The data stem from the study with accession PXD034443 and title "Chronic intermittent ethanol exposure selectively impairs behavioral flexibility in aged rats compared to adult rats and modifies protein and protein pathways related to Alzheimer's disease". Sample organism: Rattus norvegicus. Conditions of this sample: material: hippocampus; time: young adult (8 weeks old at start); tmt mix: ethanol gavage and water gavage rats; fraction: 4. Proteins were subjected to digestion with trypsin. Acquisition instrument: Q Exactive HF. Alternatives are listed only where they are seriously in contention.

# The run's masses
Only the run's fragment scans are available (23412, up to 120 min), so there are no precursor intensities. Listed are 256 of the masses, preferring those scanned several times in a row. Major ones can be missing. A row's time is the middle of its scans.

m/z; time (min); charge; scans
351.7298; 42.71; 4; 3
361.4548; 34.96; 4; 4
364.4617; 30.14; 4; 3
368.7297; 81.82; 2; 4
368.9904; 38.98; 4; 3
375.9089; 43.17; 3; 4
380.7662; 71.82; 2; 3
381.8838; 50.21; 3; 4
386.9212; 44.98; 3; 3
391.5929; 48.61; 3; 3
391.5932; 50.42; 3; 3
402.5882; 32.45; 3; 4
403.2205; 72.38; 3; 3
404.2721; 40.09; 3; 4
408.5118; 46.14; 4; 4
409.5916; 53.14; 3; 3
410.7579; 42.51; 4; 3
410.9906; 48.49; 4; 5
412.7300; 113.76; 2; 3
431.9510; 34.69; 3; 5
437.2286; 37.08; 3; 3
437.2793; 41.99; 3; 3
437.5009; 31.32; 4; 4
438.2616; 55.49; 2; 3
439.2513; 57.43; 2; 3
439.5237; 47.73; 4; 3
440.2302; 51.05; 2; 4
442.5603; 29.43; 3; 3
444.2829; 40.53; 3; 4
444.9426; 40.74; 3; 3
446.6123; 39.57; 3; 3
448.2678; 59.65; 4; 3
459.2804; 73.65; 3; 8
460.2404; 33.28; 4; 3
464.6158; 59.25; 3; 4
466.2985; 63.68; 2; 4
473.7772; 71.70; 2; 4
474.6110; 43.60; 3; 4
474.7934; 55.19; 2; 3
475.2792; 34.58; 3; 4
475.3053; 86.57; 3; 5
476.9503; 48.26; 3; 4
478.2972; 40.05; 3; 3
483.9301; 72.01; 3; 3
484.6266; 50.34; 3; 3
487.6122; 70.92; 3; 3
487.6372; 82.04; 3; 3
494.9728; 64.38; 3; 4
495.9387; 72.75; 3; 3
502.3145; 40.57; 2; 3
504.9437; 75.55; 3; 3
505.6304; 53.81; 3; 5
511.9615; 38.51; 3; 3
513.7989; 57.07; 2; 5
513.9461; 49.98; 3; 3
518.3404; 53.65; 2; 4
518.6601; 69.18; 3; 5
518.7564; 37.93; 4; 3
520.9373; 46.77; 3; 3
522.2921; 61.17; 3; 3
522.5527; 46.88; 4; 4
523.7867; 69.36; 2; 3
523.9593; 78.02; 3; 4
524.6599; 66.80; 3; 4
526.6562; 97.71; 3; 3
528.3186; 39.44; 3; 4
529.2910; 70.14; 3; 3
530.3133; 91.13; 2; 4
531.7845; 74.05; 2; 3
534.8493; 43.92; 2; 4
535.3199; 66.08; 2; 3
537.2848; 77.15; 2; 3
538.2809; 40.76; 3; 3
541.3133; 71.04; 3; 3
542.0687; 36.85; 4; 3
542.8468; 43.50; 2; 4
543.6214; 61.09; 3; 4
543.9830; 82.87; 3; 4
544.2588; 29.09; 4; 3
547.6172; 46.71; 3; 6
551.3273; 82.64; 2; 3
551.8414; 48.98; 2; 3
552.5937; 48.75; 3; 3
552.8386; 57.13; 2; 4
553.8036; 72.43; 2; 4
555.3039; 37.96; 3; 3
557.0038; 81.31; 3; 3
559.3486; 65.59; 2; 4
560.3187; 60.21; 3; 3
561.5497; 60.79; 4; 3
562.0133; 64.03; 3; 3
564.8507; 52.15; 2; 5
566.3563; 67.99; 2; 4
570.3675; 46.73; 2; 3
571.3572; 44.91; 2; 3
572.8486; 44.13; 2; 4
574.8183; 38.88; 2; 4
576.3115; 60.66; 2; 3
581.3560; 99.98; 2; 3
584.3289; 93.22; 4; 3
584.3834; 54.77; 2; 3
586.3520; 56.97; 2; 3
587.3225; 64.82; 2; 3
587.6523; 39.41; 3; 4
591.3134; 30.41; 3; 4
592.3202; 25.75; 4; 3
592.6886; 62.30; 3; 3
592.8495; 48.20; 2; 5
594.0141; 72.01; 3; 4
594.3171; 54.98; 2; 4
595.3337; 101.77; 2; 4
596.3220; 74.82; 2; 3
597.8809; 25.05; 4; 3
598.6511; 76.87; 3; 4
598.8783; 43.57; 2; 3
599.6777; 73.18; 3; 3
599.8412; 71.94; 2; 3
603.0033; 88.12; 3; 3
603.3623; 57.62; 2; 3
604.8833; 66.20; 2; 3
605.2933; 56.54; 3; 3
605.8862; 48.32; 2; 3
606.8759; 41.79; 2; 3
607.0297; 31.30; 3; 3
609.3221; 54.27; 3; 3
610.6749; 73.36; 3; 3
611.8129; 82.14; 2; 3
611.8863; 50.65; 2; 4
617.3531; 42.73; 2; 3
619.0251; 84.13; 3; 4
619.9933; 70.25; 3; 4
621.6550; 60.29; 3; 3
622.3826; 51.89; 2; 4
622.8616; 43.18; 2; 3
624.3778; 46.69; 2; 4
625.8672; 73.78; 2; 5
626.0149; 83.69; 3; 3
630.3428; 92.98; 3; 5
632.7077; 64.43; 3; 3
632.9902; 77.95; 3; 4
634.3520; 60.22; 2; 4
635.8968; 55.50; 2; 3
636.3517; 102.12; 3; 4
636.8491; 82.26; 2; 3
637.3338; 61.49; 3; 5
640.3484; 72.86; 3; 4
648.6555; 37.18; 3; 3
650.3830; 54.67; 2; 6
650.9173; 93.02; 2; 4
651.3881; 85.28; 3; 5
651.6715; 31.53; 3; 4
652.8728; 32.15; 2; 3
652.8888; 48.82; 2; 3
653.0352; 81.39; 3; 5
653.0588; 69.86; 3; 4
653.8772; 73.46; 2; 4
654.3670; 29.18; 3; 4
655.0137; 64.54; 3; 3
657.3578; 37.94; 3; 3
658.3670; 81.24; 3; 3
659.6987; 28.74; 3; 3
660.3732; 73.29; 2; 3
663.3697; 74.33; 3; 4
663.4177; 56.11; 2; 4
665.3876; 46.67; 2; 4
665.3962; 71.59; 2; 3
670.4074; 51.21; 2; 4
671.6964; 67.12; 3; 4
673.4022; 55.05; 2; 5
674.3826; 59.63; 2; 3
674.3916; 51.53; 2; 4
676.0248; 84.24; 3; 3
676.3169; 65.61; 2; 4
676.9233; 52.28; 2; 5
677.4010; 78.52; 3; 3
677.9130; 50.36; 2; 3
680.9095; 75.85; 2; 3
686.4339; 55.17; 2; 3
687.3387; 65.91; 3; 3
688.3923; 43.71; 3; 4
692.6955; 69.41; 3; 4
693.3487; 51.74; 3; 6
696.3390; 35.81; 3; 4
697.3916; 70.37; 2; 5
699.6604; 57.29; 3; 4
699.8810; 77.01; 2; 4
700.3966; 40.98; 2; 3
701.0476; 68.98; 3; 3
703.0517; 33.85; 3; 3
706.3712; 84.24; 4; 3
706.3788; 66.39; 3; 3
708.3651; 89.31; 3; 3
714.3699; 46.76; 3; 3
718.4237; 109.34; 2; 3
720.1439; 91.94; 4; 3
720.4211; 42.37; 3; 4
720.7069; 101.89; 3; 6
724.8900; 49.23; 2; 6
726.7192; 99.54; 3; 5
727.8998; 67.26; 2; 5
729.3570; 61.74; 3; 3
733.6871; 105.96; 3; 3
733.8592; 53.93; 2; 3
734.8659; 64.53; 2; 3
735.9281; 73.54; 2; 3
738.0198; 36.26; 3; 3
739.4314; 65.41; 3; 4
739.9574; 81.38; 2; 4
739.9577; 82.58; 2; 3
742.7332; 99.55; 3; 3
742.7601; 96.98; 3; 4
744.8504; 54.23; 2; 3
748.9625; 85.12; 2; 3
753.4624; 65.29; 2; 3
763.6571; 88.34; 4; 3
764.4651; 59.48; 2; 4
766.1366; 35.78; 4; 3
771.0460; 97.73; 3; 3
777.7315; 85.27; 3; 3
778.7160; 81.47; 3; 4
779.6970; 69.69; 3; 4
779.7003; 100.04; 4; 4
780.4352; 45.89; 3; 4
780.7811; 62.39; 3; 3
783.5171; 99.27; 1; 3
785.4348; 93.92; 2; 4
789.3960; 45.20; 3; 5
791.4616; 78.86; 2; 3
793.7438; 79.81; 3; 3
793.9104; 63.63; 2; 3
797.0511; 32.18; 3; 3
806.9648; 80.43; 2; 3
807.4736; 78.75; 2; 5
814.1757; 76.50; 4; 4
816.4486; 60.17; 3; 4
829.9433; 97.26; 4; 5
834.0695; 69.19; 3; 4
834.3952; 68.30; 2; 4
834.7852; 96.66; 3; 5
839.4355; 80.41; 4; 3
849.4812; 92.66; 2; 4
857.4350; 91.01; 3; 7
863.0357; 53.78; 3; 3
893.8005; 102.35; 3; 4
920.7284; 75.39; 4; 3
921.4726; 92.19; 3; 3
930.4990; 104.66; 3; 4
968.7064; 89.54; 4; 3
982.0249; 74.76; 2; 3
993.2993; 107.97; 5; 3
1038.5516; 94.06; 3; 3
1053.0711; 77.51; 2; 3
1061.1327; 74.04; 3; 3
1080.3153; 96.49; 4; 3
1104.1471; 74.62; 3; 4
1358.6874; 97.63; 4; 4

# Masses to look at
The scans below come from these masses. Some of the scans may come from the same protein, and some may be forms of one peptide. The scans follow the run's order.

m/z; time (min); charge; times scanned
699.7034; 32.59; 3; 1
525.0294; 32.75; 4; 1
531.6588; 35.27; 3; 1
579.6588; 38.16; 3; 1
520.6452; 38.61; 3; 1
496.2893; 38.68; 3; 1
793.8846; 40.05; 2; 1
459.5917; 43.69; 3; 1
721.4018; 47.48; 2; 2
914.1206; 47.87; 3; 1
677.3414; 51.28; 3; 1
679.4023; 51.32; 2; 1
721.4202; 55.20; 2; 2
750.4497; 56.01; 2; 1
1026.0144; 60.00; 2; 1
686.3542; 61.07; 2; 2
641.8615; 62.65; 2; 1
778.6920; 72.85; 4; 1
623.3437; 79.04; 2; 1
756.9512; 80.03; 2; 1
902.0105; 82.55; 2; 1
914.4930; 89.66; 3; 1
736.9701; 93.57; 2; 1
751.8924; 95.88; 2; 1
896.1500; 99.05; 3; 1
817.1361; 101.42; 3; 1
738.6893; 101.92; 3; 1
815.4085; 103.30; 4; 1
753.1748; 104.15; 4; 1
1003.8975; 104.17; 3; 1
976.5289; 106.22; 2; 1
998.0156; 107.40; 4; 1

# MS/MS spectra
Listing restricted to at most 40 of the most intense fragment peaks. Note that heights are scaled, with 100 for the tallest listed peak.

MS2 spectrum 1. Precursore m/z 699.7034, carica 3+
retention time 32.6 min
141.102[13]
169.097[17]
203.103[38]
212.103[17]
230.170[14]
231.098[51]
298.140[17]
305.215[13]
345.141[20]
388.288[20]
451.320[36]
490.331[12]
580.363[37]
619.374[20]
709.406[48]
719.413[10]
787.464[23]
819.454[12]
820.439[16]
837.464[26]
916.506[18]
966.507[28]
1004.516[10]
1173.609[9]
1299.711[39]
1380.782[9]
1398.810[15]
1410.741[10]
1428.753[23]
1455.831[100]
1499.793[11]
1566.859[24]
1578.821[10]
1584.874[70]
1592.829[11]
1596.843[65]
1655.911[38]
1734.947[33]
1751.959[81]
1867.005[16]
Leading candidate: TENPAEGK[+304.2071]EQEEK[+304.2071] (confidence 99%)
From: Matrin-3 (Matr3, P43244)
Interpreted peaks: internal-PA-CO (141.102) | internal-PA (169.097) | a2 (203.103) | internal-NP (212.103) | b2 (231.098) | internal-PAE (298.140) | cleaved tag (305.215) | b3 (345.141) | y1 (451.320) | internal-GK[+304.2071] (490.331) | y2 (580.363) | internal-EGK[+304.2071] (619.374) | y3 (709.406) | y7-H2O++ (719.413) | internal-PAEGK[+304.2071] (787.464) | y4-H2O (819.454) | y4-NH3 (820.439) | y4 (837.464) | internal-PAEGK[+304.2071]E (916.506) | y5 (966.507) | y6 (1398.810) | y7 (1455.831) | y8-H2O (1566.859) | y8 (1584.874) | y9 (1655.911) | y10-H2O (1734.947) | y11 (1867.005)

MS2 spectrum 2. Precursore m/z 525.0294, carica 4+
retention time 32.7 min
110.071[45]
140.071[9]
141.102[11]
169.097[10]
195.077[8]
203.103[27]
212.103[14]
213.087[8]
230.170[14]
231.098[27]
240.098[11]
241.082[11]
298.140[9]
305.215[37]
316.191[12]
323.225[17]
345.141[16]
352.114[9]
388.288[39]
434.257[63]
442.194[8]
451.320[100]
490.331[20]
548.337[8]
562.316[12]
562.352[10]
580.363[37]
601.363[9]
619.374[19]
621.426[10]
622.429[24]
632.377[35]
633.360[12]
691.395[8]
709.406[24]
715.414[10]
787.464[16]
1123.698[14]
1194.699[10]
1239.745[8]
Same neutral mass as scan 1, in a different charge state and at about the same time. Shared peaks include scan 1's b2, b3, y1, y2 and y3.
Leading candidate: TENPAEGK[+304.2071]EQEEK[+304.2071] (confidence 99%)
From: Matrin-3 (Matr3, P43244)
Interpreted peaks: a2 (203.103) | b2-H2O (213.087) | b2 (231.098) | internal-PAE (298.140) | cleaved tag (305.215) | b3 (345.141) | b4 (442.194) | y1 (451.320) | y2-H2O (562.352) | y2 (580.363) | internal-EGK[+304.2071]-H2O (601.363) | internal-EGK[+304.2071] (619.374) | y3-H2O (691.395) | y3 (709.406) | internal-PAEGK[+304.2071] (787.464)

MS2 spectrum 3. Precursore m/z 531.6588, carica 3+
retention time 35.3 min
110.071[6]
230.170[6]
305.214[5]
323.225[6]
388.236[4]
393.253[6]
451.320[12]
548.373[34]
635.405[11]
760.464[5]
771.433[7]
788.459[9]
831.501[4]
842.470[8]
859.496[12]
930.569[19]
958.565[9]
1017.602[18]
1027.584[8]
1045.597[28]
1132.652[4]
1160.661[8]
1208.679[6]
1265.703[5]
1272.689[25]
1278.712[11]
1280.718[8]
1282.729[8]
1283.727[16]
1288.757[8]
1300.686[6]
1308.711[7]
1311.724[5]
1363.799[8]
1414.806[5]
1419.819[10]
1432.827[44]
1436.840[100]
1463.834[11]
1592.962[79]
Leading candidate: [+304.2071]-RPTEAVSPK[+304.2071] (confidence 99%)
From: Serine and arginine rich splicing factor 11 (Srsf11, A0ABK0LAC0)
Interpreted peaks: cleaved tag (305.214) | y1 (451.320) | y2 (548.373) | y3 (635.405) | a4 (760.464) | b4-NH3 (771.433) | b4 (788.459) | a5 (831.501) | b5-NH3 (842.470) | b5 (859.496) | a6 (930.569) | b6 (958.565) | a7 (1017.602) | b7-H2O (1027.584) | b7 (1045.597) | y8 (1132.652) | precursor (1592.962)

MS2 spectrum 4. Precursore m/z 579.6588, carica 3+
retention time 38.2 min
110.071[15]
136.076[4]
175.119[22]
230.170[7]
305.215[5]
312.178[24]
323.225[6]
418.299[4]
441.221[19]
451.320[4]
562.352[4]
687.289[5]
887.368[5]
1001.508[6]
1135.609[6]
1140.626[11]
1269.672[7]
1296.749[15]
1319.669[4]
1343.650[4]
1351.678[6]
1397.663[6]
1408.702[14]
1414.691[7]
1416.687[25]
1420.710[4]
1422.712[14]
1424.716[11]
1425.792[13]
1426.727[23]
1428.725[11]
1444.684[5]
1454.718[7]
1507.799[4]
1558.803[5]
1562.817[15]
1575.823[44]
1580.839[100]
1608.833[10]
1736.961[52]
Leading candidate: [+304.2071]-LK[+304.2071]AEMDEHR (confidence 99%)
From: Serine/threonine-protein kinase TAO1 (Taok1, O88664) (or a close relative)
Interpreted peaks: imm(H) (110.071) | y1 (175.119) | cleaved tag (305.215) | y2 (312.178) | b1 (418.299) | y3 (441.221) | y5 (687.289) | y7 (887.368) | b6 (1296.749) | y8 (1319.669) | b7 (1425.792) | precursor (1736.961)

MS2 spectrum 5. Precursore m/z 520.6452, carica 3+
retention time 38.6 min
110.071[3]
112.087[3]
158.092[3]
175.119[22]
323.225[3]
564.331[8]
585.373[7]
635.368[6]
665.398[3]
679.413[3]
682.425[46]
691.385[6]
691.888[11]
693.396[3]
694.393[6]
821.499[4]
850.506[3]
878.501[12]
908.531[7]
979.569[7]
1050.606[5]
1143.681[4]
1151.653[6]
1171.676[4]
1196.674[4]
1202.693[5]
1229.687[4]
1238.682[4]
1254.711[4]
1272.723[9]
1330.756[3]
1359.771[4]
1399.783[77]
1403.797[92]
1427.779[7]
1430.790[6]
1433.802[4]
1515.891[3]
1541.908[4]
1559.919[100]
Leading candidate: [+304.2071]-STAASRPPVTLR (confidence 99%)
From: Poly(rC) binding protein 1 (Pcbp1, A0A8I6AH91)
Interpreted peaks: imm(R-NH3) (112.087) | y1-NH3 (158.092) | y1 (175.119) | b3 (564.331) | y5 (585.373) | b4 (635.368) | y6-NH3 (665.398) | y6 (682.425) | y7-NH3 (821.499) | a6 (850.506) | b6 (878.501) | y8-NH3 (908.531) | y9-NH3 (979.569) | y10-NH3 (1050.606) | a9 (1143.681) | y11-NH3 (1151.653) | b9 (1171.676) | b10-H2O (1254.711) | b10 (1272.723) | precursor (1559.919)

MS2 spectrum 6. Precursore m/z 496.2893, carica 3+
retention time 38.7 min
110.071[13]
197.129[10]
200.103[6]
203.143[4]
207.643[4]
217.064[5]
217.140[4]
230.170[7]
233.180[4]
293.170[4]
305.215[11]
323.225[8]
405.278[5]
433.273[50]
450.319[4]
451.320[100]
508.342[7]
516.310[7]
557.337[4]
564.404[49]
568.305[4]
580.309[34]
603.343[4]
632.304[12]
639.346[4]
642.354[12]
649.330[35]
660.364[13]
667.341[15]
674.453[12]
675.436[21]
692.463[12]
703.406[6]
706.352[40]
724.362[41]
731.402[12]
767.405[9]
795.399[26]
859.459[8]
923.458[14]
Leading candidate: [+304.2071]-QM[+15.9949]SGAQIK[+304.2071] (confidence 99%)
From: Poly(rC) binding protein 1 (Pcbp1, A0A8I6AH91)
Interpreted peaks: internal-AQ (200.103) | cleaved tag (305.215) | a1 (405.278) | b1 (433.273) | y1 (451.320) | b2-CH4SO (516.310) | y2 (564.404) | b2 (580.309) | b3-CH4SO (603.343) | a3 (639.346) | b3-H2O (649.330) | b4-CH4SO (660.364) | b3 (667.341) | y3-H2O (674.453) | y3-NH3 (675.436) | y3 (692.463) | b4-H2O (706.352) | b4 (724.362) | b5-CH4SO (731.402) | a5 (767.405) | b5 (795.399) | b6-CH4SO (859.459) | b6 (923.458)

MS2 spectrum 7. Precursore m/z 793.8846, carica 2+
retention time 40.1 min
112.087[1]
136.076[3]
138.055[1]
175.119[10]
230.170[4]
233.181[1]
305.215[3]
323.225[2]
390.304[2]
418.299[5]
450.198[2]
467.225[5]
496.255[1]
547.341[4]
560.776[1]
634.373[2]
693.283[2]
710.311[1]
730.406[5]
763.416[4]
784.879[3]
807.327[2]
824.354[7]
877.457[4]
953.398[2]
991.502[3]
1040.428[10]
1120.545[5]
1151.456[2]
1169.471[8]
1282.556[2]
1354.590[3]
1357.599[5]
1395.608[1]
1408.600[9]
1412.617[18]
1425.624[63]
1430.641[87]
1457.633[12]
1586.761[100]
Leading candidate: [+304.2071]-LESENNEYER (confidence 99%)
From: Pre-mRNA-processing factor 6 (Prpf6, A1A5S1)
Interpreted peaks: imm(R-NH3) (112.087) | imm(Y) (136.076) | y1 (175.119) | cleaved tag (305.215) | a1 (390.304) | b1 (418.299) | y3-NH3 (450.198) | y3 (467.225) | b2 (547.341) | b3 (634.373) | y5-NH3 (693.283) | y5 (710.311) | b4 (763.416) | precursor-H2O++ (784.879) | y6-NH3 (807.327) | y6 (824.354) | b5 (877.457) | y7 (953.398) | b6 (991.502) | y8 (1040.428) | b7 (1120.545) | y9-H2O (1151.456) | y9 (1169.471) | precursor (1586.761)

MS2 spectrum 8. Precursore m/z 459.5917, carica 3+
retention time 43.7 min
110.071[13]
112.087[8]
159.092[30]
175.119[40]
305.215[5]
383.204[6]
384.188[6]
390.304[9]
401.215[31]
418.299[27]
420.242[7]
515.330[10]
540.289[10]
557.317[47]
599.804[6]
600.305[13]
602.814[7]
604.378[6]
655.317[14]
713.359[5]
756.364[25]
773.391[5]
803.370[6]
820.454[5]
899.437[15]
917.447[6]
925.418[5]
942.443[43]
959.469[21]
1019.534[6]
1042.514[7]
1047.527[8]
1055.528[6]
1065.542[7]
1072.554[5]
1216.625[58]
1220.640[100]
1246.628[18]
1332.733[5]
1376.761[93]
Leading candidate: [+304.2071]-IWTDRPER (confidence 99%)
From: Xaa-Pro aminopeptidase 1 (Xpnpep1, O54975)
Interpreted peaks: imm(R-NH3) (112.087) | imm(W) (159.092) | y1 (175.119) | cleaved tag (305.215) | y3-H2O (383.204) | y3-NH3 (384.188) | a1 (390.304) | y3 (401.215) | b1 (418.299) | y4-NH3 (540.289) | y4 (557.317) | b2 (604.378) | y5-NH3 (655.317) | y6-NH3 (756.364) | y6 (773.391) | b4 (820.454) | y7-NH3 (942.443) | y7 (959.469) | precursor (1376.761)

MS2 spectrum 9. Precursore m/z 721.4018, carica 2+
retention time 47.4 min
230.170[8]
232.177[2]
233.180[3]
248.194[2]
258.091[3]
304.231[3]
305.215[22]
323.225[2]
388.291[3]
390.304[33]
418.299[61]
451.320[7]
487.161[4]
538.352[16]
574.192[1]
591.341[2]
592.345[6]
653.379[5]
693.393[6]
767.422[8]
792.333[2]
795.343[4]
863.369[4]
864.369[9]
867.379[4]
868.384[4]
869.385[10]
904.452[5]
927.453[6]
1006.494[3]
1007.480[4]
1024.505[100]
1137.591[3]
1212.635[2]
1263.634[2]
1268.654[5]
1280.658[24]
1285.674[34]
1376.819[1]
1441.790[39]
Leading candidate: [+304.2071]-IPC[+57.0215]NDSK[+304.2071] (confidence 99%)
From: Eukaryotic translation initiation factor 3 subunit I (Eif3i, B0BNA7)
Interpreted peaks: internal-PC[+57.0215] (258.091) | cleaved tag (305.215) | a1 (390.304) | b1 (418.299) | y1 (451.320) | internal-PC[+57.0215]ND (487.161) | y2 (538.352) | internal-PC[+57.0215]NDS (574.192) | y3 (653.379) | y4 (767.422) | b5 (904.452) | y5 (927.453) | y6-H2O (1006.494) | y6-NH3 (1007.480) | y6 (1024.505) | precursor (1441.790)

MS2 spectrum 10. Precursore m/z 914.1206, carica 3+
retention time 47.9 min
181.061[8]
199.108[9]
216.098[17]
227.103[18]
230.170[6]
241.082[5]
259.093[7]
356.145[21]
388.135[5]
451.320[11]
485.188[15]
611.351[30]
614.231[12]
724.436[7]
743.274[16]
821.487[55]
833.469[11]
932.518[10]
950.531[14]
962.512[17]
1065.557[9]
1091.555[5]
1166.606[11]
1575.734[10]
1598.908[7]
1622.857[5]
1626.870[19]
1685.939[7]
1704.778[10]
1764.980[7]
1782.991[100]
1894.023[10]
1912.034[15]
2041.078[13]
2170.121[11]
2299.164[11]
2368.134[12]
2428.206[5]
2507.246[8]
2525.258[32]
Leading candidate: SQPEEEEEPSK[+304.2071]TDEPIC[+57.0215]K[+304.2071] (confidence 99%)
From: Calcium-independent phospholipase A2-gamma (Pnpla8, D3ZRC4)
Interpreted peaks: internal-PE-CO (199.108) | b2 (216.098) | internal-PE (227.103) | internal-EE-H2O (241.082) | internal-EE (259.093) | internal-PEE (356.145) | internal-EEE (388.135) | y1 (451.320) | internal-PEEE (485.188) | y2 (611.351) | internal-PEEEE (614.231) | y3 (724.436) | internal-PEEEEE (743.274) | y4 (821.487) | internal-PSK[+304.2071]TD (833.469) | y5-H2O (932.518) | y5 (950.531) | internal-PSK[+304.2071]TDE (962.512) | y6 (1065.557) | y7 (1166.606) | y8 (1598.908) | y9 (1685.939) | y10-H2O (1764.980) | y10 (1782.991) | y11-H2O (1894.023) | y11 (1912.034) | y12 (2041.078) | y13 (2170.121) | y14 (2299.164) | y15 (2428.206) | y16-H2O (2507.246) | y16 (2525.258)

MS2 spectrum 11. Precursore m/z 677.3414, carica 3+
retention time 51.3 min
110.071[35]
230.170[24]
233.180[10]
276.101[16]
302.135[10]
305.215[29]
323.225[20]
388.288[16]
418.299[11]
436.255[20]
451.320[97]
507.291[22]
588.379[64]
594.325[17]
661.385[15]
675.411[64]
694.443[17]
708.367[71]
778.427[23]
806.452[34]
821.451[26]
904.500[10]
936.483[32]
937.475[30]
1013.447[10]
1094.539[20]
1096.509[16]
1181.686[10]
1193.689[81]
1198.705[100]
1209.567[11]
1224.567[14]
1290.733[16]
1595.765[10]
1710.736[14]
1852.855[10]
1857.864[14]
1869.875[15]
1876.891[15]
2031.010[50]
Leading candidate: [+304.2071]-MASNLDC[+57.0215]QMSHK[+304.2071] (confidence 99%)
From: RIKEN cDNA D430041D05 gene like (G2, A0A8I6GJS5)
Interpreted peaks: imm(H) (110.071) | cleaved tag (305.215) | b1 (436.255) | y1 (451.320) | b2 (507.291) | y2 (588.379) | b3 (594.325) | y3 (675.411) | b4 (708.367) | y4 (806.452) | b5 (821.451) | b6 (936.483) | y6 (1094.539) | b7 (1096.509) | y7 (1209.567) | b8 (1224.567)

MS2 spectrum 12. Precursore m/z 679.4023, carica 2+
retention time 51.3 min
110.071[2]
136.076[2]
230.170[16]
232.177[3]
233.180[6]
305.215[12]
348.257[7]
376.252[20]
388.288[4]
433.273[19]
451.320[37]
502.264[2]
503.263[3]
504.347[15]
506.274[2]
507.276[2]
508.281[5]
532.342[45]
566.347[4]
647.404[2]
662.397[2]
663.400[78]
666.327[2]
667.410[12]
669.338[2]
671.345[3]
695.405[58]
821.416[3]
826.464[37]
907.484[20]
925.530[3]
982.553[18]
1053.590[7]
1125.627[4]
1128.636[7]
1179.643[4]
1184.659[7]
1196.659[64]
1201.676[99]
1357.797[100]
Leading candidate: [+304.2071]-AGVYPDK[+304.2071] (confidence 99%)
From: Dynamin-3 (Dnm3, Q08877)
Interpreted peaks: imm(Y) (136.076) | cleaved tag (305.215) | a1 (348.257) | b1 (376.252) | b2 (433.273) | y1 (451.320) | a3 (504.347) | b3 (532.342) | y2 (566.347) | y3 (663.400) | a4 (667.410) | b4 (695.405) | y4 (826.464) | b6 (907.484) | y5 (925.530) | y6 (982.553) | precursor (1357.797)

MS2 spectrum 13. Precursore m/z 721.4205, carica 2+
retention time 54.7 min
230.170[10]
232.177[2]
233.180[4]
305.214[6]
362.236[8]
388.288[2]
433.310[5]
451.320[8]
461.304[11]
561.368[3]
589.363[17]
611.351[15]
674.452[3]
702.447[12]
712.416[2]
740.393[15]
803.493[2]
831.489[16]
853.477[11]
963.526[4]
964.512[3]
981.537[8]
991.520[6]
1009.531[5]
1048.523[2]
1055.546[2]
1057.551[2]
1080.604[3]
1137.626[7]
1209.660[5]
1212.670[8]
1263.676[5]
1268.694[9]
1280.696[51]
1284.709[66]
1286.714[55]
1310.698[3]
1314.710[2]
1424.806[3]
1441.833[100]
Leading candidate: [+304.2071]-GVQLEC[+57.0215]K[+304.2071] (confidence 99%)
From: Mothers against decapentaplegic homolog 4 (Smad4, O70437)
Interpreted peaks: cleaved tag (305.214) | b1 (362.236) | a2 (433.310) | y1 (451.320) | b2 (461.304) | a3 (561.368) | b3 (589.363) | y2 (611.351) | a4 (674.452) | b4 (702.447) | precursor-H2O++ (712.416) | y3 (740.393) | a5 (803.493) | b5 (831.489) | y4 (853.477) | y5-H2O (963.526) | y5-NH3 (964.512) | y5 (981.537) | b6 (991.520) | y6 (1080.604) | precursor (1441.833)

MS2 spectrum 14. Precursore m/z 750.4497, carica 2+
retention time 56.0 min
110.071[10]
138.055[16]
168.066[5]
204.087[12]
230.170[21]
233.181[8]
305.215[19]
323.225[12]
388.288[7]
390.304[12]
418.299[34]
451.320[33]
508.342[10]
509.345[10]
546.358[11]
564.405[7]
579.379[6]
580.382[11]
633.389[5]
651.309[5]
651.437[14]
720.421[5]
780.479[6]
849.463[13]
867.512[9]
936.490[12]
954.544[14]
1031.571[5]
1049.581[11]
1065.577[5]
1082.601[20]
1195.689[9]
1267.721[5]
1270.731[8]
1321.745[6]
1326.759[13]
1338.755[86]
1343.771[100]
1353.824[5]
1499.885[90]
Leading candidate: [+304.2071]-IQSSESLK[+304.2071] (confidence 99%)
From: RIKEN cDNA D430041D05 gene like (G2, A0A8I6GJS5)
Interpreted peaks: cleaved tag (305.215) | a1 (390.304) | b1 (418.299) | y1 (451.320) | b2 (546.358) | y2 (564.405) | b3 (633.389) | y3 (651.437) | b4 (720.421) | y4 (780.479) | b5 (849.463) | y5 (867.512) | b6 (936.490) | y6 (954.544) | b7-H2O (1031.571) | b7 (1049.581) | y7-NH3 (1065.577) | y7 (1082.601) | precursor (1499.885)

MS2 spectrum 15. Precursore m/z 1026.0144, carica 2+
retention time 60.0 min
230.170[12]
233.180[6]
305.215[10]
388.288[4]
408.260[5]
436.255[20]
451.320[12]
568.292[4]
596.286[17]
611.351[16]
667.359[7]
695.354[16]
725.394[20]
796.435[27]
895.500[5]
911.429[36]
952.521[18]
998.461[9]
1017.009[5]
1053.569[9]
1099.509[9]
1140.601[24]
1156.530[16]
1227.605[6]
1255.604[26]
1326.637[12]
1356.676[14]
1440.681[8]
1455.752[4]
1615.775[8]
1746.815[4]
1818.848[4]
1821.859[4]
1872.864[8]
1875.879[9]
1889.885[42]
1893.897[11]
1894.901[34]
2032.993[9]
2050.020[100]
Leading candidate: [+304.2071]-MC[+57.0215]VTDSTGVANC[+57.0215]K[+304.2071] (confidence 99%)
From: Claudin 10 (Predicted), isoform CRA_a (Cldn10, A6HUG9)
Interpreted peaks: cleaved tag (305.215) | a1 (408.260) | b1 (436.255) | y1 (451.320) | a2 (568.292) | b2 (596.286) | y2 (611.351) | a3 (667.359) | b3 (695.354) | y3 (725.394) | y4 (796.435) | y5 (895.500) | b5 (911.429) | y6 (952.521) | b6 (998.461) | precursor-H2O++ (1017.009) | y7 (1053.569) | b7 (1099.509) | y8 (1140.601) | b8 (1156.530) | a9 (1227.605) | b9 (1255.604) | b10 (1326.637) | y10 (1356.676) | b11 (1440.681) | y11 (1455.752) | y12 (1615.775)

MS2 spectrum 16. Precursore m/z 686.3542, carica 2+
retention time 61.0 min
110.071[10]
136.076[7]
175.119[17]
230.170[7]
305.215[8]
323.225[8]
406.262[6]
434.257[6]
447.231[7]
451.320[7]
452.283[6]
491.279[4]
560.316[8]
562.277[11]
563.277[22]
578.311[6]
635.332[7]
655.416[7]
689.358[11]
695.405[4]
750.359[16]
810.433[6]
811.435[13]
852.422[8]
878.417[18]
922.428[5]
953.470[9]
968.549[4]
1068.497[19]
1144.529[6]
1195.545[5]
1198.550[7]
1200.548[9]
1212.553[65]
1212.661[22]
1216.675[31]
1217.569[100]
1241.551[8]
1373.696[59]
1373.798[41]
Leading candidate: [+304.2071]-FSGVDMNAAR (confidence 90%)
From: Probable E3 ubiquitin-protein ligase HERC4 (Herc4, Q5PQN1)
Interpreted peaks: y1 (175.119) | cleaved tag (305.215) | b1 (452.283) | y5 (562.277) | b4 (695.405) | b5 (810.433)

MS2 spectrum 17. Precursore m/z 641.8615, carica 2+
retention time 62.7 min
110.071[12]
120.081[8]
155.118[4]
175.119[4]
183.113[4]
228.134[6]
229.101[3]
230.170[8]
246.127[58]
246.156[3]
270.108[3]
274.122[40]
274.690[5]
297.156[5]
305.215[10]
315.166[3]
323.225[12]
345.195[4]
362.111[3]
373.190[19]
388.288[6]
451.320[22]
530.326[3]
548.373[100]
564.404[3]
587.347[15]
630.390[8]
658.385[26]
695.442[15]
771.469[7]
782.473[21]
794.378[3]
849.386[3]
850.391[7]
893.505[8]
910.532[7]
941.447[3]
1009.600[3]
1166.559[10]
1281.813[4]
Leading candidate: C[+57.0215]LVQSFPK[+304.2071] (confidence 99%)
From: NACHT and WD repeat domain containing 2 (Nwd2, A0A0G2JZT1)
Interpreted peaks: imm(F) (120.081) | internal-VQ (228.134) | a2 (246.127) | b2 (274.122) | internal-VQS-H2O (297.156) | cleaved tag (305.215) | internal-VQS (315.166) | a3 (345.195) | b3 (373.190) | y1 (451.320) | y2 (548.373) | y3 (695.442) | y4 (782.473) | y5-NH3 (893.505) | y5 (910.532) | y6 (1009.600)

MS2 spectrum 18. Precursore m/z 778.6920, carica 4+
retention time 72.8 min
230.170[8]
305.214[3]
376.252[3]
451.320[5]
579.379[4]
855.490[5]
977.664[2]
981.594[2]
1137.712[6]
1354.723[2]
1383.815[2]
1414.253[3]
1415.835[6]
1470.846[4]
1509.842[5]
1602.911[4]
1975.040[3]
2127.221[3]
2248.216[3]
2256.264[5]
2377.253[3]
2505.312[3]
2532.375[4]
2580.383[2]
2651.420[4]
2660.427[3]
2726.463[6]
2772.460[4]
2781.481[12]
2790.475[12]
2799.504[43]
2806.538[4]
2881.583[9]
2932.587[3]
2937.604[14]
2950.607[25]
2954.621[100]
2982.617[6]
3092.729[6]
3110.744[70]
Leading candidate: [+304.2071]-AITK[+304.2071]DENEWK[+304.2071]EFEQK[+304.2071] (confidence 90%)
From: Protein CDV3 homolog (Cdv3, Q5XIM5)
Interpreted peaks: cleaved tag (305.214) | b1 (376.252) | y1 (451.320) | y2 (579.379) | y4 (855.490) | b5 (1137.712) | b8 (1509.842) | y7 (1602.911) | y10 (1975.040)

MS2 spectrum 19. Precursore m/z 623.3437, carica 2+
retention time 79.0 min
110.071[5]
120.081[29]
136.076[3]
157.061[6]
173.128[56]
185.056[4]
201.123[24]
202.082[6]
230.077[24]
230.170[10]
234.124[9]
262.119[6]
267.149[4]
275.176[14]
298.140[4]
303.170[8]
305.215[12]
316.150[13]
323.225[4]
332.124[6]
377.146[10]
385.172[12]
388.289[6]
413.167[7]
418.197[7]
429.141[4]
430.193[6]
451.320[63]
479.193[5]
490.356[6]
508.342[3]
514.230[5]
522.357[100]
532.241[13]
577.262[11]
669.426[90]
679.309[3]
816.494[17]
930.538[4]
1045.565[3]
Leading candidate: SLDNFFAK[+304.2071] (confidence 99%)
From: Protein CDV3 homolog (Cdv3, Q5XIM5)
Interpreted peaks: imm(F) (120.081) | a2 (173.128) | b2 (201.123) | internal-DN-CO (202.082) | internal-DN (230.077) | internal-NF-CO (234.124) | internal-NF (262.119) | b3-H2O (298.140) | cleaved tag (305.215) | b3 (316.150) | internal-DNF (377.146) | b4-NH3 (413.167) | b4 (430.193) | y1 (451.320) | y2 (522.357) | b5 (577.262) | y3 (669.426) | y4 (816.494) | y5 (930.538) | y6 (1045.565)

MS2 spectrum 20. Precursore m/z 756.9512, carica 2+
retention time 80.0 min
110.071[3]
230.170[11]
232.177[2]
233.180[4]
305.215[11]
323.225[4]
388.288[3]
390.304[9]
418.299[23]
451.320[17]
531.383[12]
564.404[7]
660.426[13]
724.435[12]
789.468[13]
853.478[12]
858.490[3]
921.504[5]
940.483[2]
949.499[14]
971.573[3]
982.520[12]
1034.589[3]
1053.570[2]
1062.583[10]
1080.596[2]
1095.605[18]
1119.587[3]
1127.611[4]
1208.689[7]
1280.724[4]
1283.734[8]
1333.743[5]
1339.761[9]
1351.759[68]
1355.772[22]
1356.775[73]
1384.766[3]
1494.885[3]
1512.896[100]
Leading candidate: [+304.2071]-LLEEC[+57.0215]LK[+304.2071] (confidence 99%)
From: NACHT and WD repeat domain containing 2 (Nwd2, A0A0G2JZT1)
Interpreted peaks: cleaved tag (305.215) | a1 (390.304) | b1 (418.299) | y1 (451.320) | b2 (531.383) | y2 (564.404) | b3 (660.426) | y3 (724.435) | b4 (789.468) | y4 (853.478) | a5 (921.504) | b5 (949.499) | y5 (982.520) | a6 (1034.589) | b6 (1062.583) | y6 (1095.605) | precursor (1512.896)

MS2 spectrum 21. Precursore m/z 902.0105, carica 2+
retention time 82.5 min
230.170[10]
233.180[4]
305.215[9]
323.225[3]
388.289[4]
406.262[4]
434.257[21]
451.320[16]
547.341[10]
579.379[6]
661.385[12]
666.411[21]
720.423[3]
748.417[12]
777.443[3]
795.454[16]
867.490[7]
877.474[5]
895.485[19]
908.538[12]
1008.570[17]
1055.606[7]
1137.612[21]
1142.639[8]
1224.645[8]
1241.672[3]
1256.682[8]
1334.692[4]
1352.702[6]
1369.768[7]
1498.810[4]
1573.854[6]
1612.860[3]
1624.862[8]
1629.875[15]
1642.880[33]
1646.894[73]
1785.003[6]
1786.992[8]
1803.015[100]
Leading candidate: [+304.2071]-ELNSFLESQK[+304.2071] (confidence 99%)
From: Serine/threonine-protein kinase TAO1 (Taok1, O88664)
Interpreted peaks: cleaved tag (305.215) | a1 (406.262) | b1 (434.257) | y1 (451.320) | b2 (547.341) | y2 (579.379) | b3 (661.385) | y3 (666.411) | a4 (720.423) | b4 (748.417) | y4-H2O (777.443) | y4 (795.454) | a5 (867.490) | b5-H2O (877.474) | b5 (895.485) | y5 (908.538) | b6 (1008.570) | y6 (1055.606) | b7 (1137.612) | y7 (1142.639) | b8 (1224.645) | y8 (1256.682) | b9-H2O (1334.692) | b9 (1352.702) | y9 (1369.768) | precursor (1803.015)

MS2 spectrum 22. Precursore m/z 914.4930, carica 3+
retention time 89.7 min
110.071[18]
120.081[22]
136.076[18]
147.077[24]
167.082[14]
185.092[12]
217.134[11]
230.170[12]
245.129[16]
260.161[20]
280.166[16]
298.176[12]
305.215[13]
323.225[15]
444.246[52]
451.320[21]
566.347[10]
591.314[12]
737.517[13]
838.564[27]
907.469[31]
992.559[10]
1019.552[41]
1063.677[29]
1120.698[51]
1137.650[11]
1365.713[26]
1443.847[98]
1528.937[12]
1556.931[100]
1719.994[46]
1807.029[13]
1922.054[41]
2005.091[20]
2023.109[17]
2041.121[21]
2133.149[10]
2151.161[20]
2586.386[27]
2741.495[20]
Leading candidate: [+304.2071]-K[+304.2071]TPQGPPEIYSDTQFPSLQ (confidence 99%)
From: Protein CDV3 homolog (Cdv3, Q5XIM5)
Interpreted peaks: imm(F) (120.081) | imm(Y) (136.076) | y1 (147.077) | internal-PS-H2O (167.082) | internal-PS (185.092) | internal-FP-CO (217.134) | internal-FP (245.129) | y2 (260.161) | internal-PSL-H2O (280.166) | internal-PSL (298.176) | cleaved tag (305.215) | y4 (444.246) | y5 (591.314) | b1 (737.517) | b2 (838.564) | b4 (1063.677) | b5 (1120.698) | b8 (1443.847) | a9 (1528.937) | b9 (1556.931) | b10 (1719.994) | b11 (1807.029) | b12 (1922.054) | b13-H2O (2005.091) | b13 (2023.109) | b14-H2O (2133.149) | b14 (2151.161)

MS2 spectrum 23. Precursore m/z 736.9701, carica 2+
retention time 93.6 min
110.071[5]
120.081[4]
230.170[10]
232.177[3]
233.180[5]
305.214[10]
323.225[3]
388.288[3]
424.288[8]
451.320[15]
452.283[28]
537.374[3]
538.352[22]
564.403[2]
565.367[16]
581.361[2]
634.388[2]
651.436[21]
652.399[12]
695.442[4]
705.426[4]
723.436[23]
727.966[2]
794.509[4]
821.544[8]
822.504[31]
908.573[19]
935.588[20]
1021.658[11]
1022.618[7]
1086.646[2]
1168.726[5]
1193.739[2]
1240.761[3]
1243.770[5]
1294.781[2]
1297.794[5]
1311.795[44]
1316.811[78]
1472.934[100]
Leading candidate: [+304.2071]-FISAVLSK[+304.2071] (confidence 99%)
From: NACHT and WD repeat domain containing 2 (Nwd2, A0A0G2JZT1)
Interpreted peaks: imm(F) (120.081) | cleaved tag (305.214) | a1 (424.288) | y1 (451.320) | b1 (452.283) | a2 (537.374) | y2 (538.352) | b2 (565.367) | b3-H2O (634.388) | y3 (651.436) | b3 (652.399) | a4 (695.442) | b4-H2O (705.426) | b4 (723.436) | precursor-H2O++ (727.966) | a5 (794.509) | y5 (821.544) | b5 (822.504) | y6 (908.573) | b6 (935.588) | y7 (1021.658) | b7 (1022.618) | precursor (1472.934)

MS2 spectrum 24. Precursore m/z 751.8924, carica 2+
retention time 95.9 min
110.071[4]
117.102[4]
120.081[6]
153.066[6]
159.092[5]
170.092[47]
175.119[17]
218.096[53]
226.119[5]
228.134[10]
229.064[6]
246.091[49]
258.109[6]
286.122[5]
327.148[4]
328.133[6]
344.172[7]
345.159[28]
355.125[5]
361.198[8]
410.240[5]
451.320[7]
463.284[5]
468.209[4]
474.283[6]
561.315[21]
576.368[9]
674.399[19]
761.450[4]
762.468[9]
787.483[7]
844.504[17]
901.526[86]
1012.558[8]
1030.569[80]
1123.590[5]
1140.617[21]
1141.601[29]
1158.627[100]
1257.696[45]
Leading candidate: NMVQEGGLLSLWR (confidence 99%)
From: Mitochondrial adenyl nucleotide antiporter SLC25A23 (Slc25a23, M0R4V4)
Interpreted peaks: imm(W) (159.092) | y1 (175.119) | a2 (218.096) | internal-VQ (228.134) | b2-NH3 (229.064) | b2 (246.091) | internal-QE (258.109) | b3-H2O (327.148) | b3-NH3 (328.133) | y2-NH3 (344.172) | b3 (345.159) | y2 (361.198) | y3 (474.283) | y4 (561.315) | y5 (674.399) | y6 (787.483) | y7 (844.504) | y8 (901.526) | y9-H2O (1012.558) | y9 (1030.569) | y10-H2O (1140.617) | y10-NH3 (1141.601) | y10 (1158.627) | y11 (1257.696)

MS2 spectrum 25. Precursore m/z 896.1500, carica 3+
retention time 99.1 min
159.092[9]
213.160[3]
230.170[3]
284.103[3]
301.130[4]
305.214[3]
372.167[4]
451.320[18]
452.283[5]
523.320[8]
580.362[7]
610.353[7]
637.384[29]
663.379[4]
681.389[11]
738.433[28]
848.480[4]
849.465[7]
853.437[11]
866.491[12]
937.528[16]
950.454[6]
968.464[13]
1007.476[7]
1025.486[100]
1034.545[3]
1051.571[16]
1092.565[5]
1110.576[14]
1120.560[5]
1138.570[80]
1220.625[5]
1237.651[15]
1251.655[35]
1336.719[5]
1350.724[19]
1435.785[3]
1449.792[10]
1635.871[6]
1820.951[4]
Leading candidate: [+304.2071]-FASAGDDGIIVVWNAQTGEK[+304.2071] (confidence 99%)
From: WD repeat-containing protein 41 (Wdr41, B2RYI7)
Interpreted peaks: imm(W) (159.092) | internal-IV (213.160) | internal-WN (301.130) | cleaved tag (305.214) | internal-WNA (372.167) | y1 (451.320) | b1 (452.283) | b2 (523.320) | y2 (580.362) | b3 (610.353) | y3 (637.384) | b4-H2O (663.379) | b4 (681.389) | y4 (738.433) | y5-H2O (848.480) | y5-NH3 (849.465) | b6 (853.437) | y5 (866.491) | y6 (937.528) | b7-H2O (950.454) | b7 (968.464) | b8-H2O (1007.476) | b8 (1025.486) | y7-NH3 (1034.545) | y7 (1051.571) | a9 (1110.576) | b9-H2O (1120.560) | b9 (1138.570) | y8-NH3 (1220.625) | y8 (1237.651) | b10 (1251.655) | y9 (1336.719) | b11 (1350.724) | y10 (1435.785) | b12 (1449.792) | b13 (1635.871) | b15 (1820.951)

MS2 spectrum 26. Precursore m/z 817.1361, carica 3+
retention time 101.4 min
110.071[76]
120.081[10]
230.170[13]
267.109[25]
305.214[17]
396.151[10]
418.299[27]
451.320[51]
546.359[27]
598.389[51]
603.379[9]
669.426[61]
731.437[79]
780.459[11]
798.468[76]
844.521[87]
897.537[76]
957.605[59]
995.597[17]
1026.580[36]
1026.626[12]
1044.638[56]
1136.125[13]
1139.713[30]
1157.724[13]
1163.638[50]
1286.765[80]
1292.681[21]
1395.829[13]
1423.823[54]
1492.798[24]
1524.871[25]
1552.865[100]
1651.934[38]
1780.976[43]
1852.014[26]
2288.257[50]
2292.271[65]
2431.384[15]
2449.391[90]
Leading candidate: [+304.2071]-LQGQLLSIEHEVEAFK[+304.2071] (confidence 99%)
From: Dynamin-3 (Dnm3, Q08877)
Interpreted peaks: imm(H) (110.071) | imm(F) (120.081) | internal-EH (267.109) | cleaved tag (305.214) | internal-EHE (396.151) | b1 (418.299) | y1 (451.320) | b2 (546.359) | y2 (598.389) | b3 (603.379) | y3 (669.426) | b4 (731.437) | y4-H2O (780.459) | y4 (798.468) | b5 (844.521) | y5 (897.537) | b6 (957.605) | y6 (1026.580) | b7-H2O (1026.626) | b7 (1044.638) | b8-H2O (1139.713) | b8 (1157.724) | y7 (1163.638) | b9 (1286.765) | y8 (1292.681) | a10 (1395.829) | b10 (1423.823) | y10 (1492.798) | a11 (1524.871) | b11 (1552.865) | b12 (1651.934) | b13 (1780.976) | b14 (1852.014) | precursor (2449.391)

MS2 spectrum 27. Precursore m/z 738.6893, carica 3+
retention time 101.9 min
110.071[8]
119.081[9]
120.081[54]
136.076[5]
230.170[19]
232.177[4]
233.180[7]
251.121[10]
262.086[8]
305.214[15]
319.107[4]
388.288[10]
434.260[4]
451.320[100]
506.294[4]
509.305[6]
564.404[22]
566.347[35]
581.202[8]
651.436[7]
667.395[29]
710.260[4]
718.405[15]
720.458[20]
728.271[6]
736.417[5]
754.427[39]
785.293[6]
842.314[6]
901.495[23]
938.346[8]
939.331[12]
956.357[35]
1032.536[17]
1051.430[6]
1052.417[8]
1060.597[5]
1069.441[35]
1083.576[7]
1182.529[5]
Leading candidate: TC[+57.0215]GFDFGGNIIMFSTDK[+304.2071] (confidence 99%)
From: Eukaryotic translation initiation factor 3 subunit I (Eif3i, B0BNA7)
Interpreted peaks: imm(F) (120.081) | b2 (262.086) | cleaved tag (305.214) | b3 (319.107) | y1 (451.320) | y2 (566.347) | b5 (581.202) | y3 (667.395) | b6-H2O (710.260) | b6 (728.271) | y4-H2O (736.417) | y4 (754.427) | b7 (785.293) | b8 (842.314) | y5 (901.495) | b9-H2O (938.346) | b9-NH3 (939.331) | b9 (956.357) | y6 (1032.536) | b10-H2O (1051.430) | b10-NH3 (1052.417) | b10 (1069.441) | b11 (1182.529)

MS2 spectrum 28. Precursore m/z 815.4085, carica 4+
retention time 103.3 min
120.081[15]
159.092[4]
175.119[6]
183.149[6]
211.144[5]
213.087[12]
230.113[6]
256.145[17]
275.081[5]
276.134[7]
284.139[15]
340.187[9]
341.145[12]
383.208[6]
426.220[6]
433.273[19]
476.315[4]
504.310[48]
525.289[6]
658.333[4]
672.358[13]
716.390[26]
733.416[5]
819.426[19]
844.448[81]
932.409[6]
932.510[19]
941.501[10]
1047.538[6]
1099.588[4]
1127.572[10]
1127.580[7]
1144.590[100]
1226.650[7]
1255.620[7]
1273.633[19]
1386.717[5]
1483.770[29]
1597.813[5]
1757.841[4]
Leading candidate: [+304.2071]-QAPDQPWVFQC[+57.0215]NPLEPDIFFVNHR (confidence 99%)
From: NACHT and WD repeat domain containing 2 (Nwd2, A0A0G2JZT1)
Interpreted peaks: imm(F) (120.081) | imm(W) (159.092) | y1 (175.119) | internal-PL-CO (183.149) | internal-PL (211.144) | internal-PD (213.087) | internal-PW-CO (256.145) | internal-C[+57.0215]N (275.081) | internal-FQ (276.134) | internal-PW (284.139) | internal-PLE (340.187) | internal-PDQ (341.145) | internal-PWV (383.208) | y3 (426.220) | b1 (433.273) | a2 (476.315) | b2 (504.310) | y4 (525.289) | internal-PWVFQ (658.333) | y5 (672.358) | b4 (716.390) | y6 (819.426) | b5 (844.448) | y7 (932.510) | b6 (941.501) | y8 (1047.538) | a7 (1099.588) | y9-NH3 (1127.572) | b7 (1127.580) | y9 (1144.590) | b8 (1226.650) | y10-H2O (1255.620) | y10 (1273.633) | y11 (1386.717) | y12 (1483.770) | y13 (1597.813) | y14 (1757.841)

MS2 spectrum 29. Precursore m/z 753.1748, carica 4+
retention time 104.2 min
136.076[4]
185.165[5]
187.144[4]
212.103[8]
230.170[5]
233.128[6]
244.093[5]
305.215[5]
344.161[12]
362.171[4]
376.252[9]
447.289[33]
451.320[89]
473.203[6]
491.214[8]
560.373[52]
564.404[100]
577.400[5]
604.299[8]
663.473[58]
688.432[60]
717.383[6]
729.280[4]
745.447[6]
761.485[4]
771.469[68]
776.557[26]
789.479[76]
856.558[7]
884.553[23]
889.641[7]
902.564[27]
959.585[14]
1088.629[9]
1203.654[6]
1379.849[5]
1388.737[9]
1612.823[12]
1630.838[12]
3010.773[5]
Leading candidate: [+304.2071]-AALQTIGEDQGQNPYTELLVLK[+304.2071] (confidence 99%)
From: WD repeat-containing protein 41 (Wdr41, B2RYI7)
Interpreted peaks: imm(Y) (136.076) | internal-NP (212.103) | internal-DQ (244.093) | cleaved tag (305.215) | internal-PYT-H2O (344.161) | internal-PYT (362.171) | b1 (376.252) | b2 (447.289) | y1 (451.320) | internal-PYTE (491.214) | b3 (560.373) | y2 (564.404) | internal-PYTEL (604.299) | y3 (663.473) | b4 (688.432) | internal-PYTELL (717.383) | a5 (761.485) | b5-H2O (771.469) | y4 (776.557) | b5 (789.479) | b6-H2O (884.553) | y5 (889.641) | b6 (902.564) | b7 (959.585) | b8 (1088.629) | b9 (1203.654) | y9 (1379.849) | b11 (1388.737) | b13-H2O (1612.823) | b13 (1630.838)

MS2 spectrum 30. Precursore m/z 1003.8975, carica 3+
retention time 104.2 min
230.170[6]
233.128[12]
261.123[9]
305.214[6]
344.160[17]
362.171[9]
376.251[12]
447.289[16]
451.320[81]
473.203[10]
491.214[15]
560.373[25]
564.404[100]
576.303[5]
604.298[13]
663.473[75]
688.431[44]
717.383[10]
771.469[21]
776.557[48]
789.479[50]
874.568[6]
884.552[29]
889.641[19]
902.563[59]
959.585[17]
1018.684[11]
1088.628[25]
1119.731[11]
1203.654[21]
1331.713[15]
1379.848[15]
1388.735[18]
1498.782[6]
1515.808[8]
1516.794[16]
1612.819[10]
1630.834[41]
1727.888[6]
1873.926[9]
Same neutral mass as scan 29, in a different charge state and at about the same time. The peaks in common include that scan's b11, b13, y1, y2, y3, y4, y5 and y9.
Leading candidate: [+304.2071]-AALQTIGEDQGQNPYTELLVLK[+304.2071] (confidence 99%)
From: WD repeat-containing protein 41 (Wdr41, B2RYI7)
Interpreted peaks: internal-PY-CO (233.128) | internal-PY (261.123) | cleaved tag (305.214) | internal-PYT-H2O (344.160) | internal-PYT (362.171) | b1 (376.251) | b2 (447.289) | y1 (451.320) | internal-PYTE (491.214) | b3 (560.373) | y2 (564.404) | internal-PYTEL (604.298) | y3 (663.473) | b4 (688.431) | internal-PYTELL (717.383) | b5-H2O (771.469) | y4 (776.557) | b5 (789.479) | a6 (874.568) | b6-H2O (884.552) | y5 (889.641) | b6 (902.563) | b7 (959.585) | y6 (1018.684) | b8 (1088.628) | y7 (1119.731) | b9 (1203.654) | b10 (1331.713) | y9 (1379.848) | b11 (1388.735) | b12-H2O (1498.782) | b12 (1516.794) | b13-H2O (1612.819) | b13 (1630.834) | b14 (1727.888) | b15-NH3 (1873.926)

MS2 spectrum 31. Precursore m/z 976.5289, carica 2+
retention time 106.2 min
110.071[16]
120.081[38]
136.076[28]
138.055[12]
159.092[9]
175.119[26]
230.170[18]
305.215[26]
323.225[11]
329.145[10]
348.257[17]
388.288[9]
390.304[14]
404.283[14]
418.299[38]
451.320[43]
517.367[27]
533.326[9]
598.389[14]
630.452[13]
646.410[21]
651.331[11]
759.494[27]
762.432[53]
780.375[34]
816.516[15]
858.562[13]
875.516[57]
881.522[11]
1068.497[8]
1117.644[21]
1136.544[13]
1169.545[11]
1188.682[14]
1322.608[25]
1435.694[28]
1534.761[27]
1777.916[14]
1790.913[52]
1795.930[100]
Leading candidate: [+304.2071]-LVLGELQDELMTMR (confidence 99%)
From: Ecotropic viral integration site 5-like (Evi5l, A0A0G2K1A4)
Interpreted peaks: y1 (175.119) | cleaved tag (305.215) | a1 (390.304) | b1 (418.299) | b2 (517.367) | b3 (630.452) | y5 (651.331) | y6 (780.375) | b5 (816.516) | y9 (1136.544) | y11 (1322.608) | y12 (1435.694) | y13 (1534.761)

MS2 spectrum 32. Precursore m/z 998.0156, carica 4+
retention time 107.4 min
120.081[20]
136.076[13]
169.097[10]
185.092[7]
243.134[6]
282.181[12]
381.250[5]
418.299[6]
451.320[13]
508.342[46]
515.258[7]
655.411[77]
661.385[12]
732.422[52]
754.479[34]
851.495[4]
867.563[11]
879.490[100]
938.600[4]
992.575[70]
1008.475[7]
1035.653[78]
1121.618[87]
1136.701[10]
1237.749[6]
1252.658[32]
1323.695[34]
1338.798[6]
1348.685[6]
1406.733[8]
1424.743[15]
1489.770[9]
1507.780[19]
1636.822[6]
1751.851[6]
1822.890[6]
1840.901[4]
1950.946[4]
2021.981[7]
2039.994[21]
Leading candidate: [+304.2071]-INEAFIEMATTEDAQAAVDYYTTTPALVFGK[+304.2071] (confidence 99%)
From: Matrin-3 (Matr3, P43244)
Interpreted peaks: imm(F) (120.081) | imm(Y) (136.076) | internal-PA (169.097) | internal-IE (243.134) | internal-PAL (282.181) | internal-PALV (381.250) | b1 (418.299) | y1 (451.320) | y2 (508.342) | y3 (655.411) | b3 (661.385) | b4 (732.422) | y4 (754.479) | a5 (851.495) | y5 (867.563) | b5 (879.490) | y6 (938.600) | b6 (992.575) | y7 (1035.653) | b7 (1121.618) | y8 (1136.701) | y9 (1237.749) | b8 (1252.658) | b9 (1323.695) | y10 (1338.798) | b10-H2O (1406.733) | b10 (1424.743) | b11-H2O (1507.780) | b12-H2O (1636.822) | b13-H2O (1751.851) | b14-H2O (1822.890) | b14 (1840.901) | b15-H2O (1950.946) | b16-H2O (2021.981) | b16 (2039.994)

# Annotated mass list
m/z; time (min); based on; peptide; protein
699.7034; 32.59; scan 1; TENPAEGK[+304.2071]EQEEK[+304.2071]; Matr3
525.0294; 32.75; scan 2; TENPAEGK[+304.2071]EQEEK[+304.2071]; Matr3
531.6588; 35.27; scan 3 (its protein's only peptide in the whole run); [+304.2071]-RPTEAVSPK[+304.2071]; Srsf11 (rests on one peptide)
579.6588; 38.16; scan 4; [+304.2071]-LK[+304.2071]AEMDEHR; Taok1 (or a close relative)
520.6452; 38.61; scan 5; [+304.2071]-STAASRPPVTLR; Pcbp1
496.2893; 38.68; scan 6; [+304.2071]-QM[+15.9949]SGAQIK[+304.2071]; Pcbp1
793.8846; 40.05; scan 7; [+304.2071]-LESENNEYER; Prpf6
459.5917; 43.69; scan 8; [+304.2071]-IWTDRPER; Xpnpep1
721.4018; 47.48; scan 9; [+304.2071]-IPC[+57.0215]NDSK[+304.2071]; Eif3i
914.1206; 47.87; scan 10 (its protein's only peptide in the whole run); SQPEEEEEPSK[+304.2071]TDEPIC[+57.0215]K[+304.2071]; Pnpla8 (rests on one peptide)
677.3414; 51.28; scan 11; [+304.2071]-MASNLDC[+57.0215]QMSHK[+304.2071]; RIKEN cDNA D430041D05 gene like (A0A8I6GJS5)
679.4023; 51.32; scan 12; [+304.2071]-AGVYPDK[+304.2071]; Dnm3
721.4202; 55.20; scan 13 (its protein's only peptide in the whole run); [+304.2071]-GVQLEC[+57.0215]K[+304.2071]; Smad4 (rests on one peptide)
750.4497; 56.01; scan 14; [+304.2071]-IQSSESLK[+304.2071]; RIKEN cDNA D430041D05 gene like (A0A8I6GJS5)
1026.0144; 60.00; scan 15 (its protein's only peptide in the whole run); [+304.2071]-MC[+57.0215]VTDSTGVANC[+57.0215]K[+304.2071]; Cldn10 (rests on one peptide)
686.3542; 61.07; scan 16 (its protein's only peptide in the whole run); [+304.2071]-FSGVDMNAAR; Herc4 (rests on one peptide)
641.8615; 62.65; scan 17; C[+57.0215]LVQSFPK[+304.2071]; Nwd2
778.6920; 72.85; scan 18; [+304.2071]-AITK[+304.2071]DENEWK[+304.2071]EFEQK[+304.2071]; Cdv3
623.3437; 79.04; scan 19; SLDNFFAK[+304.2071]; Cdv3
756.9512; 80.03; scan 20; [+304.2071]-LLEEC[+57.0215]LK[+304.2071]; Nwd2
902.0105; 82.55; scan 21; [+304.2071]-ELNSFLESQK[+304.2071]; Taok1
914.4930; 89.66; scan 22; [+304.2071]-K[+304.2071]TPQGPPEIYSDTQFPSLQ; Cdv3
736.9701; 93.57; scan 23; [+304.2071]-FISAVLSK[+304.2071]; Nwd2
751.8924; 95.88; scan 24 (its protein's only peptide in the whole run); NMVQEGGLLSLWR; Slc25a23 (rests on one peptide)
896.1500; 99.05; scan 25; [+304.2071]-FASAGDDGIIVVWNAQTGEK[+304.2071]; Wdr41
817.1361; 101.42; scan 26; [+304.2071]-LQGQLLSIEHEVEAFK[+304.2071]; Dnm3
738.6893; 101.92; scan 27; TC[+57.0215]GFDFGGNIIMFSTDK[+304.2071]; Eif3i
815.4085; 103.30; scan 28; [+304.2071]-QAPDQPWVFQC[+57.0215]NPLEPDIFFVNHR; Nwd2
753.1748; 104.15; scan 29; [+304.2071]-AALQTIGEDQGQNPYTELLVLK[+304.2071]; Wdr41
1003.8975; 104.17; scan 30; [+304.2071]-AALQTIGEDQGQNPYTELLVLK[+304.2071]; Wdr41
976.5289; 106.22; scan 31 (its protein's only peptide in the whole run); [+304.2071]-LVLGELQDELMTMR; Evi5l (rests on one peptide)
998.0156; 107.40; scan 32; [+304.2071]-INEAFIEMATTEDAQAAVDYYTTTPALVFGK[+304.2071]; Matr3

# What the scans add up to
- Scans 1, 2 and 32: 2 peptides of Matrin-3 (Matr3, P43244). These scans cover residues 434-464 and 618-630 of its 845 residues.
- Scans 4 and 21: 2 peptides of Serine/threonine-protein kinase TAO1 (Taok1, O88664). These scans cover residues 485-493 and 547-556 of its 1001 residues. 1 of the peptides could also come from a close relative.
- Scans 5 and 6: 2 peptides of Poly(rC) binding protein 1 (Pcbp1, A0A8I6AH91). These scans cover residues 90-101 and 307-314 of its 356 residues.
- Scans 9 and 27: 2 peptides of Eukaryotic translation initiation factor 3 subunit I (Eif3i, B0BNA7). These scans cover residues 98-114 and 142-148 of its 325 residues.
- Scans 11 and 14: 2 peptides of RIKEN cDNA D430041D05 gene like (G2, A0A8I6GJS5). These scans cover residues 1114-1125 and 1139-1146 of its 2148 residues.
- Scans 12 and 26: 2 peptides of Dynamin-3 (Dnm3, Q08877). These scans cover residues 300-315 and 629-635 of its 869 residues.
- Scans 17, 20, 23 and 28: 4 peptides of NACHT and WD repeat domain containing 2 (Nwd2, A0A0G2JZT1). These scans cover residues 105-111, 492-499, 821-844 and 1246-1253 of its 1754 residues.
- Scans 18, 19 and 22: 3 peptides of Protein CDV3 homolog (Cdv3, Q5XIM5). These scans cover residues 8-15, 102-116 and 204-222 of its 236 residues.
- Scans 25, 29 and 30: 2 peptides of WD repeat-containing protein 41 (Wdr41, B2RYI7). These scans cover residues 19-40 and 57-76 of its 460 residues.